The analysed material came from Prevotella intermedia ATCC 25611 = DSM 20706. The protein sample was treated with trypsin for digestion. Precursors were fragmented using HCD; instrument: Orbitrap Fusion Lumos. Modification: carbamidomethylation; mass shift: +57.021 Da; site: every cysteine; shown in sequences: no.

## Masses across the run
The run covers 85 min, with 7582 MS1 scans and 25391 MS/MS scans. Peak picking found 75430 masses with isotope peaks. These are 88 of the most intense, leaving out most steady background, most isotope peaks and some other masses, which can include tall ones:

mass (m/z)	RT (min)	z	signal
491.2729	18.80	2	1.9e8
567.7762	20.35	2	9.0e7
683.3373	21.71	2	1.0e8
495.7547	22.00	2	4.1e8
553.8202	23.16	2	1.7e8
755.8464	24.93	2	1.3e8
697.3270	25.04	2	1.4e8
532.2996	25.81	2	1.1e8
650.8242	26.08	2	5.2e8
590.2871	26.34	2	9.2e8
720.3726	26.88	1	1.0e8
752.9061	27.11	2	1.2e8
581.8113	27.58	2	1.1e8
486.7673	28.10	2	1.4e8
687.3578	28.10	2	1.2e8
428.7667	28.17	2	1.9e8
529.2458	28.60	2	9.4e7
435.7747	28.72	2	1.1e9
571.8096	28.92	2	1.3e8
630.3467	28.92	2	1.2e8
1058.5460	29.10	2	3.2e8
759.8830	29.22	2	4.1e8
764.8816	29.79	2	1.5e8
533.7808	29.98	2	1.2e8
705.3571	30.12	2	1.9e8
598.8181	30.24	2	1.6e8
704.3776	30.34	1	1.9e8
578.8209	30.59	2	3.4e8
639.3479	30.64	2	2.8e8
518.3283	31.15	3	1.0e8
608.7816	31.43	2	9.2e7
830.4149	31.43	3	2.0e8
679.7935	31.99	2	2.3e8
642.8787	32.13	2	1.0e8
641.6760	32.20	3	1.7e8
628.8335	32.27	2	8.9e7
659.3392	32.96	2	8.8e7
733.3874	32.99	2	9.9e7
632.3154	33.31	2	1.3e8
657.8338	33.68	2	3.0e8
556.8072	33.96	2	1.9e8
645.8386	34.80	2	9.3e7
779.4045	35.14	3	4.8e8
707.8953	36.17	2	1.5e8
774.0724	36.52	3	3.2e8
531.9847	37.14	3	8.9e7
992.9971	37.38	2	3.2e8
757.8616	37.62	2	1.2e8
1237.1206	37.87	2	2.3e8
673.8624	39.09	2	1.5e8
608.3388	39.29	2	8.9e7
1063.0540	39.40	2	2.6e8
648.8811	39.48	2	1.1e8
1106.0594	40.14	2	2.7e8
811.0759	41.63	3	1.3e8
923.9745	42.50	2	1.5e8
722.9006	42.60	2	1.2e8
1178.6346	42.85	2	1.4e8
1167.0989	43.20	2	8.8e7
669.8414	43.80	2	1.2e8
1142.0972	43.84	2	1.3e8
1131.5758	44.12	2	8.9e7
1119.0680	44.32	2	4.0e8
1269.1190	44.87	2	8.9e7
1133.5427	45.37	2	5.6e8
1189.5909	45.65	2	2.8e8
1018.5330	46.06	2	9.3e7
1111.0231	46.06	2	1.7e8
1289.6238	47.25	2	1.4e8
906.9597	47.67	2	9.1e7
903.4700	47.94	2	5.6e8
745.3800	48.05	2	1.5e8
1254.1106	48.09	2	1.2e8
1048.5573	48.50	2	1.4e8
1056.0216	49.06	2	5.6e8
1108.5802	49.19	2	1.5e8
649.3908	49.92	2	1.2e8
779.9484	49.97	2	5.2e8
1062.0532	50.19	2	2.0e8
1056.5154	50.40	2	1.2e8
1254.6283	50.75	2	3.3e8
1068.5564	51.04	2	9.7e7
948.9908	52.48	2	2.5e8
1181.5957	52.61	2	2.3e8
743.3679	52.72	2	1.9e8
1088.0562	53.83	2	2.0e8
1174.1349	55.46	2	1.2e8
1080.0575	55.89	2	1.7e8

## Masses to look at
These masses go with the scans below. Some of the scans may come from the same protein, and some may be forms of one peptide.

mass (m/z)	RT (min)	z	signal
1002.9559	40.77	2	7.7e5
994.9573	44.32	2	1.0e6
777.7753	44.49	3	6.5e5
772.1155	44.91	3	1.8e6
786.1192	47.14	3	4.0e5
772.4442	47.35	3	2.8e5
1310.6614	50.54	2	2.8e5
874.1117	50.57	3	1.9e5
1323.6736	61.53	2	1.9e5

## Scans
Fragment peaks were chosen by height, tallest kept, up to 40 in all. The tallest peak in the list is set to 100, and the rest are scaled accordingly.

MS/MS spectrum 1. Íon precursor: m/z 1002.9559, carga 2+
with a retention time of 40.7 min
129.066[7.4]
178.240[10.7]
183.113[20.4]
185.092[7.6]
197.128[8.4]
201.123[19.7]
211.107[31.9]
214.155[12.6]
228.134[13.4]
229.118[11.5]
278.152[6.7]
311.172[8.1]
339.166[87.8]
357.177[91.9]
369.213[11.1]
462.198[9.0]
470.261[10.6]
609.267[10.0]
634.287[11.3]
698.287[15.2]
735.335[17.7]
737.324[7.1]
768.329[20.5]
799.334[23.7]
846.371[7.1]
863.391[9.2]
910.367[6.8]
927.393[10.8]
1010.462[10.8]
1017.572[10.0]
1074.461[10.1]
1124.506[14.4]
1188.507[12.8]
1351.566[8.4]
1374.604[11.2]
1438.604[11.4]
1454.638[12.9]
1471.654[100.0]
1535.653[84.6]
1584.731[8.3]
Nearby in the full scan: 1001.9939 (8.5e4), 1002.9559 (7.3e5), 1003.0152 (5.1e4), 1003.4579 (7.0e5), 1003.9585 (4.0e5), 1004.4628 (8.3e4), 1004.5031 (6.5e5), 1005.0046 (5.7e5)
Labelled peaks:
m/z 278.152: y2 +MK
m/z 698.287: y6
m/z 799.334: y7 +T
m/z 927.393: y8 +Q
m/z 1074.461: y9 +F
m/z 1188.507: y10 +N
m/z 1351.566: y11 +Y
m/z 1438.604: y12 +S
m/z 1535.653: y13 +P
m/z 768.329: y13++
m/z 229.118: b2 +EV
m/z 357.177: b3 +Q
m/z 470.261: b4 +L
m/z 634.287: y6-CH4SO
m/z 735.335: y7-CH4SO
m/z 863.391: y8-CH4SO
m/z 910.367: y8-NH3
m/z 1010.462: y9-CH4SO
m/z 1124.506: y10-CH4SO
m/z 1374.604: y12-CH4SO
m/z 1471.654: y13-CH4SO
m/z 1584.731: y14-CH4SO
m/z 211.107: b2-H2O
m/z 339.166: b3-H2O
m/z 201.123: a2
m/z 185.092: PS internal
m/z 228.134: VQ internal
m/z 462.198: PSYN internal
m/z 609.267: PSYNF internal
m/z 737.324: PSYNFQ internal
Best hit: EVQLPSYNFQTGM[Oxidation]SEMK
Probability: 90%
Other contenders: EVQLPSYNFQTGMSEM[Oxidation]K (confidence 5%)

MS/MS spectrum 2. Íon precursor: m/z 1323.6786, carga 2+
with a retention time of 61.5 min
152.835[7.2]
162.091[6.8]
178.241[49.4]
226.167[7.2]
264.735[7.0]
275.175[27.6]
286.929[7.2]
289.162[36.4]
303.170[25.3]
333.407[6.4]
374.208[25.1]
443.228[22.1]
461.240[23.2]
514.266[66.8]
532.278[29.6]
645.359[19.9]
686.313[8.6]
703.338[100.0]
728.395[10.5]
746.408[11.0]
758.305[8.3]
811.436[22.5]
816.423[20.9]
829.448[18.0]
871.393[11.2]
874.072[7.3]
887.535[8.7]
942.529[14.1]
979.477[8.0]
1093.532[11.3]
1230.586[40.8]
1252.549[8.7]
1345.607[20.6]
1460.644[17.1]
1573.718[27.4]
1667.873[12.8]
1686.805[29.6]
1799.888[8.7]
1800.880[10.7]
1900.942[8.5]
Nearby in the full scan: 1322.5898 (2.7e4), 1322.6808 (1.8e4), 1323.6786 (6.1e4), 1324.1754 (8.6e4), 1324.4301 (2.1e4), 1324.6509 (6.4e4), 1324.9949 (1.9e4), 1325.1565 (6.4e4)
Labelled peaks:
m/z 289.162: y2 +NR
m/z 703.338: y6
m/z 816.423: y7 +I
m/z 979.477: y8 +Y
m/z 1093.532: y9 +N
m/z 1230.586: y10 +H
m/z 1345.607: y11 +D
m/z 1460.644: y12 +D
m/z 1573.718: y13 +L
m/z 1686.805: y14 +L
m/z 1799.888: y15 +I
m/z 1900.942: y16 +T
m/z 303.170: b2 +[Delta:H(2)C(2)]-IY
m/z 374.208: b3 +A
m/z 461.240: b4 +S
m/z 532.278: b5 +A
m/z 645.359: b6 +L
m/z 746.408: b7 +T
m/z 1667.873: b15
m/z 686.313: y6-NH3
m/z 443.228: b4-H2O
m/z 514.266: b5-H2O
m/z 728.395: b7-H2O
m/z 829.448: b8-H2O
m/z 942.529: b9-H2O
m/z 275.175: a2
m/z 1800.880: y15 isotope
Best hit: [Delta:H(2)C(2)]-IYASALTTILLDDHNYIPTTDNR
Probability: 90%
Other contenders: none found

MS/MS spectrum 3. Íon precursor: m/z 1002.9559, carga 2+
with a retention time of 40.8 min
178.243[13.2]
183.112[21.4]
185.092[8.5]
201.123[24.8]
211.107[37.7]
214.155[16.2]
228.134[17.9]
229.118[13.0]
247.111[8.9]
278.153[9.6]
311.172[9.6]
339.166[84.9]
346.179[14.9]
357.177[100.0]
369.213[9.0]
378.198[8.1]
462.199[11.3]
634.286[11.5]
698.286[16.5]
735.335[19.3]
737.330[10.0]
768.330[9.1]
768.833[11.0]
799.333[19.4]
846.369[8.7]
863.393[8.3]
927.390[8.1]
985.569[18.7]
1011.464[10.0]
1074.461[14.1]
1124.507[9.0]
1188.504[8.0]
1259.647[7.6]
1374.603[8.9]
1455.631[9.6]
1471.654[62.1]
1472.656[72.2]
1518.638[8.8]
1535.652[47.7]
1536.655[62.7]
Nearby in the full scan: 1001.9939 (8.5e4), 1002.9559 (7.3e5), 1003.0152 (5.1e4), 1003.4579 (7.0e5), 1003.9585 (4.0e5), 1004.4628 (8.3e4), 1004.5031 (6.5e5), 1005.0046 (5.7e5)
The same precursor as scan 1 and at about the same time. Recurring here: scan 1's y2, y6, y7, y8, y9, y10, y13 and y13++.
Labelled peaks:
m/z 278.153: y2 +MK
m/z 698.286: y6
m/z 799.333: y7 +T
m/z 927.390: y8 +Q
m/z 1074.461: y9 +F
m/z 1188.504: y10 +N
m/z 1535.652: y13 +PSY
m/z 768.330: y13++
m/z 229.118: b2 +EV
m/z 357.177: b3 +Q
m/z 634.286: y6-CH4SO
m/z 735.335: y7-CH4SO
m/z 863.393: y8-CH4SO
m/z 1124.507: y10-CH4SO
m/z 1374.603: y12-CH4SO
m/z 1471.654: y13-CH4SO
m/z 1518.638: y13-NH3
m/z 211.107: b2-H2O
m/z 339.166: b3-H2O
m/z 201.123: a2
m/z 185.092: PS internal
m/z 228.134: VQ internal
m/z 462.199: PSYN internal
m/z 737.330: PSYNFQ internal
m/z 768.833: y13++ isotope
m/z 1472.656: y13-CH4SO isotope
m/z 1536.655: y13 isotope
Best hit: EVQLPSYNFQTGM[Oxidation]SEMK
Probability: 95%
Other contenders: EVQLPSYNFQTGMSEM[Oxidation]K (confidence 5%)

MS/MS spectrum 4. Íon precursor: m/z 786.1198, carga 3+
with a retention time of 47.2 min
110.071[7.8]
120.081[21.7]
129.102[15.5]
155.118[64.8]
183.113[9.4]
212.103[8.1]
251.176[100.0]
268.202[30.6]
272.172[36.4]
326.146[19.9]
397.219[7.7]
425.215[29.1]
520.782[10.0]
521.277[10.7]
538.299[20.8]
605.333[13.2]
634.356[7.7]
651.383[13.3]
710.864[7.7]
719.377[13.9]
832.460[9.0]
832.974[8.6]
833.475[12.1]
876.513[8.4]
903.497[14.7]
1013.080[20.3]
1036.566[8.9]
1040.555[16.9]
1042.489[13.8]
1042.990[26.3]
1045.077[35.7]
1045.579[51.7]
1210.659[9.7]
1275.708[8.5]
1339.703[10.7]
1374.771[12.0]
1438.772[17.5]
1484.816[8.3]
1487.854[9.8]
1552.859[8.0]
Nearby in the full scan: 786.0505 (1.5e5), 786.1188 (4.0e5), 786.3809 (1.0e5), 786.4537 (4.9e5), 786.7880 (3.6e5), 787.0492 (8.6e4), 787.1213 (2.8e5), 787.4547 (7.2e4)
Labelled peaks:
m/z 605.333: y5
m/z 719.377: y6 +N
m/z 832.460: y7 +L
m/z 903.497: y8 +A
m/z 1040.555: y9 +H
m/z 520.782: y9++
m/z 1210.659: y11 +GI
m/z 1339.703: y12 +E
m/z 1438.772: y13 +V
m/z 832.974: y15++ +LI
m/z 1045.077: y19++
m/z 268.202: b2 +[Delta:H(2)C(2)]-LK
m/z 876.513: b16++
m/z 129.102: y1-H2O
m/z 1275.708: y12-CH4SO
m/z 1374.771: y13-CH4SO
m/z 1487.854: y14-CH4SO
m/z 1013.080: y19-CH4SO++
m/z 1036.566: y19-NH3++
m/z 251.176: b2-NH3
m/z 212.103: PN internal
m/z 326.146: PNN internal
m/z 425.215: PNNV internal
m/z 538.299: PNNVL internal
m/z 651.383: PNNVLI internal
m/z 110.071: imm H
m/z 833.475: y15++ isotope
m/z 1045.579: y19++ isotope
Best hit: [Delta:H(2)C(2)]-LKPNNVLIVEGIHALNPM[Oxidation]LTK
Probability: 65%
Other contenders: none found

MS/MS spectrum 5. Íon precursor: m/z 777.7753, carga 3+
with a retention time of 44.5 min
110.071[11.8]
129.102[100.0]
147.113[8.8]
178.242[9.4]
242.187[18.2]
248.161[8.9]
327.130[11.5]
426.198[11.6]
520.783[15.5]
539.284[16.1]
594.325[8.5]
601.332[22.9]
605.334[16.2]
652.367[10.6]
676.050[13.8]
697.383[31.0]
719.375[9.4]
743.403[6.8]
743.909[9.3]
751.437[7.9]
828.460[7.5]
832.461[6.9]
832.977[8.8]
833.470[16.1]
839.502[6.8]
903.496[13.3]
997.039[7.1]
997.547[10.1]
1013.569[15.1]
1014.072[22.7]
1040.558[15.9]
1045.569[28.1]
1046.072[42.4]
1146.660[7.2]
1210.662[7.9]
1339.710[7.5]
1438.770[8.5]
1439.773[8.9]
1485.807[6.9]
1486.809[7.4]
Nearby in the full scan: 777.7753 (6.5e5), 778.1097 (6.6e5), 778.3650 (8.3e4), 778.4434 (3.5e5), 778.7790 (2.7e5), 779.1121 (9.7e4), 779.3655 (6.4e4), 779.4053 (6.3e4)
Labelled peaks:
m/z 147.113: y1 +K
m/z 248.161: y2 +T
m/z 605.334: y5 +PM[Oxidation]L
m/z 719.375: y6 +N
m/z 832.461: y7 +L
m/z 903.496: y8 +A
m/z 1040.558: y9 +H
m/z 520.783: y9++
m/z 1210.662: y11 +GI
m/z 1339.710: y12 +E
m/z 1438.770: y13 +V
m/z 832.977: y15++ +LI
m/z 997.039: y18++ +N[Deamidated]NV
m/z 1045.569: y19++ +P
m/z 697.383: y19+++
m/z 242.187: b2 +LK
m/z 129.102: y1-H2O
m/z 839.502: y8-CH4SO
m/z 1146.660: y11-CH4SO
m/z 1013.569: y19-CH4SO++
m/z 327.130: PN[Deamidated]N internal
m/z 426.198: PN[Deamidated]NV internal
m/z 539.284: PN[Deamidated]NVL internal
m/z 652.367: PN[Deamidated]NVLI internal
m/z 110.071: imm H
m/z 997.547: y18++ isotope
m/z 1014.072: y19-CH4SO++ isotope
m/z 1046.072: y19++ isotope
m/z 1439.773: y13 isotope
Best hit: LKPN[Deamidated]NVLIVEGIHALNPM[Oxidation]LTK
Probability: 50%
Other contenders: LKPNN[Deamidated]VLIVEGIHALNPM[Oxidation]LTK (confidence 45%)

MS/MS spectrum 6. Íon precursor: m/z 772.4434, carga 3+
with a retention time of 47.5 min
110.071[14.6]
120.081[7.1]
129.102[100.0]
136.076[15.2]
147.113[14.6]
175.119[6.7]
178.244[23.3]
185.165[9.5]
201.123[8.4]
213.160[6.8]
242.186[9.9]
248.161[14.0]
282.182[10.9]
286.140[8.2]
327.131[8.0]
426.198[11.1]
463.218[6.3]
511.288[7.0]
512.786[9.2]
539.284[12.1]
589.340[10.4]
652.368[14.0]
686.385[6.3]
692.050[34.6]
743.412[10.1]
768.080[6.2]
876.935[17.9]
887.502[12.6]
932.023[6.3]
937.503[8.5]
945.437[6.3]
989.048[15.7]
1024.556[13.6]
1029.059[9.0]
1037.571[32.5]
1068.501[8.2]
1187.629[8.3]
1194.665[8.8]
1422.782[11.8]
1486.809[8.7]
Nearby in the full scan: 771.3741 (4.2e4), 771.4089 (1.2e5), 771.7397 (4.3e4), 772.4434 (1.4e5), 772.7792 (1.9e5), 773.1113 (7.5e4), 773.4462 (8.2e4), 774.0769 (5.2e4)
Labelled peaks:
m/z 147.113: y1 +K
m/z 248.161: y2 +T
m/z 589.340: y5 +PML
m/z 887.502: y8 +ALN
m/z 1024.556: y9 +H
m/z 512.786: y9++
m/z 1194.665: y11 +GI
m/z 1422.782: y13 +VE
m/z 932.023: y17++
m/z 989.048: y18++ +N
m/z 1037.571: y19++ +P
m/z 692.050: y19+++
m/z 242.186: b2 +LK
m/z 129.102: y1-H2O
m/z 1029.059: y19-NH3++
m/z 286.140: VEG internal
m/z 327.131: PNN[Deamidated] internal
m/z 426.198: PNN[Deamidated]V internal
m/z 539.284: PNN[Deamidated]VL internal
m/z 652.368: PNN[Deamidated]VLI internal
m/z 110.071: imm H
Best hit: LKPNN[Deamidated]VLIVEGIHALNPMLTK
Probability: 80%
Other contenders: LKPN[Deamidated]NVLIVEGIHALNPMLTK (confidence 10%)

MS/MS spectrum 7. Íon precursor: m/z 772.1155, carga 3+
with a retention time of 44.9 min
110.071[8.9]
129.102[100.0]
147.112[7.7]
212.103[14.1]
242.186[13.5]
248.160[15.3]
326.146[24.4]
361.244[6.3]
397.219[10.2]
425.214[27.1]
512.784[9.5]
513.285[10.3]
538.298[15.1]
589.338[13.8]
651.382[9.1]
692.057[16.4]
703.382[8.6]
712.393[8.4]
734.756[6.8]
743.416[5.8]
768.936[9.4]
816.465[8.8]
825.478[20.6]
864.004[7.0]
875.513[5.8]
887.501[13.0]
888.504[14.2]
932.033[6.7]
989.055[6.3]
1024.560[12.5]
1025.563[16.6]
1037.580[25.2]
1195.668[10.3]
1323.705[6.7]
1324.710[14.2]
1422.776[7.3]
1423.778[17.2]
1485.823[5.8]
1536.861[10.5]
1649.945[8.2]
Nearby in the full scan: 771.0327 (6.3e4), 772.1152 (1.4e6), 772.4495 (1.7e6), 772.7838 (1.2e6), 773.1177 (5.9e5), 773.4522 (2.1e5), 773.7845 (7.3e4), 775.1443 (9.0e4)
Labelled peaks:
m/z 147.112: y1 +K
m/z 248.160: y2 +T
m/z 361.244: y3 +L
m/z 589.338: y5 +PM
m/z 703.382: y6 +N
m/z 816.465: y7 +L
m/z 887.501: y8 +A
m/z 1024.560: y9 +H
m/z 512.784: y9++
m/z 1323.705: y12 +EGI
m/z 1422.776: y13 +V
m/z 242.186: b2 +LK
m/z 129.102: y1-H2O
m/z 326.146: PNN internal
m/z 425.214: PNNV internal
m/z 538.298: PNNVL internal
m/z 651.382: PNNVLI internal
m/z 110.071: imm H
m/z 513.285: y9++ isotope
m/z 888.504: y8 isotope
Best hit: LKPNNVLIVEGIHALNPMLTK
Probability: 99%
Other contenders: none found

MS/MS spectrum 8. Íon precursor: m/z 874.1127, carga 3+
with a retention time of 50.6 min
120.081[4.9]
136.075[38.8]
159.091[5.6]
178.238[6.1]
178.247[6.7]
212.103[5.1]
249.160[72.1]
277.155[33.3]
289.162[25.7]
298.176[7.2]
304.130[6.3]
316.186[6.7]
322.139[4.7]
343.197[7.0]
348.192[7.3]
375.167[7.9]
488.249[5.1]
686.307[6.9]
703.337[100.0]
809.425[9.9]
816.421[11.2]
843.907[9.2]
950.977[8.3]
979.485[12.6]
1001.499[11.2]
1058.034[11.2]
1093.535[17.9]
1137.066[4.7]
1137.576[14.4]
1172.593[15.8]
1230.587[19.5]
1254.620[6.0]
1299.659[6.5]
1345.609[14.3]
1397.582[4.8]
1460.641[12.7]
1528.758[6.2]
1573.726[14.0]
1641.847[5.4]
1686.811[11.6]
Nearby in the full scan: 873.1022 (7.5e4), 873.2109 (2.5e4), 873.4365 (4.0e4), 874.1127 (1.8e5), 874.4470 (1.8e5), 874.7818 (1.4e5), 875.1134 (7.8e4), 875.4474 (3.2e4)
Compared with scan 2, the neutral mass is about 26.03 Da lighter. Recurring here: that scan's y7, y8, y9, y10, y11, y12, y13 and y14. Shifted by that mass: that scan's b15 to 1641.847.
Labelled peaks:
m/z 289.162: y2 +NR
m/z 703.337: y6
m/z 816.421: y7 +I
m/z 979.485: y8 +Y
m/z 1093.535: y9 +N
m/z 1230.587: y10 +H
m/z 1345.609: y11 +D
m/z 1460.641: y12 +D
m/z 1573.726: y13 +L
m/z 1686.811: y14 +L
m/z 843.907: y14++
m/z 950.977: y16++ +TI
m/z 1001.499: y17++ +T
m/z 1058.034: y18++ +L
m/z 1137.066: y20++ +SA
m/z 1172.593: y21++ +A
m/z 277.155: b2 +IY
m/z 348.192: b3 +A
m/z 1641.847: b15
m/z 686.307: y6-NH3
m/z 488.249: b5-H2O
m/z 249.160: a2
m/z 298.176: LTT-H2O internal
m/z 304.130: YAS-H2O internal
m/z 316.186: LTT internal
m/z 322.139: YAS internal
m/z 343.197: ASAL internal
m/z 136.075: imm Y
Best hit: IYASALTTILLDDHNYIPTTDNR
Probability: 99%
Other contenders: none found

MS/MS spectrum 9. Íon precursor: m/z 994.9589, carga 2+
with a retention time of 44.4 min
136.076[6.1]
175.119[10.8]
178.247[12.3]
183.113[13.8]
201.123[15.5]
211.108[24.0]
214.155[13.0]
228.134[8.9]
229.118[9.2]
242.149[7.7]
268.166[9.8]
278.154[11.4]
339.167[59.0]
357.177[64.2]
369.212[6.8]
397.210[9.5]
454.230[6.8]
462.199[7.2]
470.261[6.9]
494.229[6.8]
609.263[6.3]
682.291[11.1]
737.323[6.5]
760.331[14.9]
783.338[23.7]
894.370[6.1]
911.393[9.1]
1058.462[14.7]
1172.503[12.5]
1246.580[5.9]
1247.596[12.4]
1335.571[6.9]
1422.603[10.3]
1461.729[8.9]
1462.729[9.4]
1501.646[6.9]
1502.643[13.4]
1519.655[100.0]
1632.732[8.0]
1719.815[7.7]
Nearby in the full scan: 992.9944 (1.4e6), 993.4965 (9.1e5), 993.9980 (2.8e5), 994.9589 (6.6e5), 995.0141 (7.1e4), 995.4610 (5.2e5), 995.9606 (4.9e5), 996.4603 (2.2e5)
Relative to scan 1, the neutral mass is about 15.99 Da lighter. Shared peaks include scan 1's b2, b3, b4 and y2. Moved by the same mass: that scan's y6 to 682.291, y7 to 783.338, y8 to 911.393, y9 to 1058.462, y10 to 1172.503.
Labelled peaks:
m/z 278.154: y2 +MK
m/z 494.229: y4 +SE
m/z 682.291: y6 +GM
m/z 783.338: y7 +T
m/z 911.393: y8 +Q
m/z 1058.462: y9 +F
m/z 1172.503: y10 +N
m/z 1335.571: y11 +Y
m/z 1422.603: y12 +S
m/z 1519.655: y13 +P
m/z 760.331: y13++
m/z 1632.732: y14 +L
m/z 229.118: b2 +EV
m/z 357.177: b3 +Q
m/z 470.261: b4 +L
m/z 894.370: y8-NH3
m/z 1501.646: y13-H2O
m/z 211.108: b2-H2O
m/z 339.167: b3-H2O
m/z 201.123: a2
m/z 214.155: QL-CO internal
m/z 228.134: VQ internal
m/z 242.149: QL internal
m/z 462.199: PSYN internal
m/z 609.263: PSYNF internal
m/z 737.323: PSYNFQ internal
m/z 136.076: imm Y
Best hit: EVQLPSYNFQTGMSEMK
Probability: 99%
Other contenders: none found

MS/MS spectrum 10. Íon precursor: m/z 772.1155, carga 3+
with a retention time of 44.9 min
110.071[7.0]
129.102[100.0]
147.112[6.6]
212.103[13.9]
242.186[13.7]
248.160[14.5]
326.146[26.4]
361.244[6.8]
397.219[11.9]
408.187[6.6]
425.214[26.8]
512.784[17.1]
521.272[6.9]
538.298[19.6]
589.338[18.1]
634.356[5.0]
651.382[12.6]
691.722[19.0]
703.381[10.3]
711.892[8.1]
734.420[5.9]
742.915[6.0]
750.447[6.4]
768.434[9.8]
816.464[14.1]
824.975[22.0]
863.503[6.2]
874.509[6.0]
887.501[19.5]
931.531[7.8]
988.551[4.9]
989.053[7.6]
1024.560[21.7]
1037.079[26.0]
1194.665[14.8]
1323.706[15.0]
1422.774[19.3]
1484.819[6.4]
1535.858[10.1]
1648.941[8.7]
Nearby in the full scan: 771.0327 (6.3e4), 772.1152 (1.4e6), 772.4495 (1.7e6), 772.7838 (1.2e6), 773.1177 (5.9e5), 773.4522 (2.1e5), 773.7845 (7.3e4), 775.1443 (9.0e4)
Same precursor as scan 7 and at about the same time. Recurring here: that scan's y5, y6, y7, y8, y9, y9++, y12 and y13.
Labelled peaks:
m/z 147.112: y1 +K
m/z 248.160: y2 +T
m/z 361.244: y3 +L
m/z 589.338: y5 +PM
m/z 703.381: y6 +N
m/z 816.464: y7 +L
m/z 887.501: y8 +A
m/z 1024.560: y9 +H
m/z 512.784: y9++
m/z 1194.665: y11 +GI
m/z 1323.706: y12 +E
m/z 1422.774: y13 +V
m/z 711.892: y13++
m/z 1535.858: y14 +I
m/z 768.434: y14++
m/z 1648.941: y15 +L
m/z 824.975: y15++
m/z 874.509: y16++ +V
m/z 931.531: y17++ +N
m/z 988.551: y18++ +N
m/z 1037.079: y19++ +P
m/z 691.722: y19+++
m/z 734.420: y20+++ +K
m/z 242.186: b2 +LK
m/z 863.503: b16++
m/z 129.102: y1-H2O
m/z 212.103: PN internal
m/z 326.146: PNN internal
m/z 425.214: PNNV internal
m/z 538.298: PNNVL internal
m/z 651.382: PNNVLI internal
m/z 110.071: imm H
m/z 989.053: y18++ isotope
Best hit: LKPNNVLIVEGIHALNPMLTK
Probability: 99%
Other contenders: none found

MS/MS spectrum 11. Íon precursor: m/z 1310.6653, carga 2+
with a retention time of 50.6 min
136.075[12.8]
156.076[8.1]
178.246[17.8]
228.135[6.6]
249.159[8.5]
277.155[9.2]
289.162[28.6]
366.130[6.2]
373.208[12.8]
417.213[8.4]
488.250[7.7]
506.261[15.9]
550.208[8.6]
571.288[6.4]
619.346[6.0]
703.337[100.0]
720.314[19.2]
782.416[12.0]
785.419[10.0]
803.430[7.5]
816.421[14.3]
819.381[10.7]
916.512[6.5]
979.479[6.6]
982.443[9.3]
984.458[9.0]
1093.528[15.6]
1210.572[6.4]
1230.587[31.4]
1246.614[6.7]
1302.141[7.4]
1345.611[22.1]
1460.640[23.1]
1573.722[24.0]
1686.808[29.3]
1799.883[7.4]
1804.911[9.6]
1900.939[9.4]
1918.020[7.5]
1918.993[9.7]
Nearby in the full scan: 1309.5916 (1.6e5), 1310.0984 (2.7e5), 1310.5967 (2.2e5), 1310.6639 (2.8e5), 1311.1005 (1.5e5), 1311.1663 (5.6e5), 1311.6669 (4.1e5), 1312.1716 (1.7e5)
Same neutral mass as scan 8, in a different charge state and at about the same time. The peaks in common include scan 8's y7, y8, y9, y10, y11, y12, y13 and y14.
Labelled peaks:
m/z 289.162: y2 +NR
m/z 703.337: y6
m/z 816.421: y7 +I
m/z 979.479: y8 +Y
m/z 1093.528: y9 +N
m/z 1230.587: y10 +H
m/z 1345.611: y11 +D
m/z 1460.640: y12 +D
m/z 1573.722: y13 +L
m/z 1686.808: y14 +L
m/z 1799.883: y15 +I
m/z 1900.939: y16 +T
m/z 277.155: b2 +IY
m/z 506.261: b5 +ASA
m/z 619.346: b6 +L
m/z 1804.911: b16
m/z 417.213: b4-H2O
m/z 488.250: b5-H2O
m/z 803.430: b8-H2O
m/z 916.512: b9-H2O
m/z 249.159: a2
m/z 373.208: SALT internal
m/z 136.075: imm Y
Best hit: IYASALTTILLDDHNYIPTTDNR
Probability: 99%
Other contenders: none found

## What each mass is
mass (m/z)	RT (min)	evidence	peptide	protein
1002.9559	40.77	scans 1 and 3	EVQLPSYNFQTGM[Oxidation]SEMK (site uncertain)	AAA family ATPase (A0A2G8I9X2)
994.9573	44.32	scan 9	EVQLPSYNFQTGMSEMK	AAA family ATPase (A0A2G8I9X2)
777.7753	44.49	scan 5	LKPN[Deamidated]NVLIVEGIHALNPM[Oxidation]LTK (site uncertain)	AAA family ATPase (A0A2G8I9X2)
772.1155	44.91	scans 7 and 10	LKPNNVLIVEGIHALNPMLTK	AAA family ATPase (A0A2G8I9X2)
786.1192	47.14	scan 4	[Delta:H(2)C(2)]-LKPNNVLIVEGIHALNPM[Oxidation]LTK (uncertain)	AAA family ATPase (A0A2G8I9X2), if the peptide is right
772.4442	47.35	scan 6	LKPNN[Deamidated]VLIVEGIHALNPMLTK (site uncertain)	AAA family ATPase (A0A2G8I9X2)
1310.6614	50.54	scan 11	IYASALTTILLDDHNYIPTTDNR	AAA family ATPase (A0A2G8I9X2)
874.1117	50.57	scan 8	IYASALTTILLDDHNYIPTTDNR	AAA family ATPase (A0A2G8I9X2)
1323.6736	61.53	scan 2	[Delta:H(2)C(2)]-IYASALTTILLDDHNYIPTTDNR	AAA family ATPase (A0A2G8I9X2)

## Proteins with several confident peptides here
- Scans 1, 2, 3, 5, 6, 7, 8, 9, 10 and 11: 3 peptides of AAA family ATPase (CTI18_02505, A0A2G8I9X2). These scans cover residues 367-383, 389-409 and 419-441 of its 553 residues. Scan 4 may belong here too.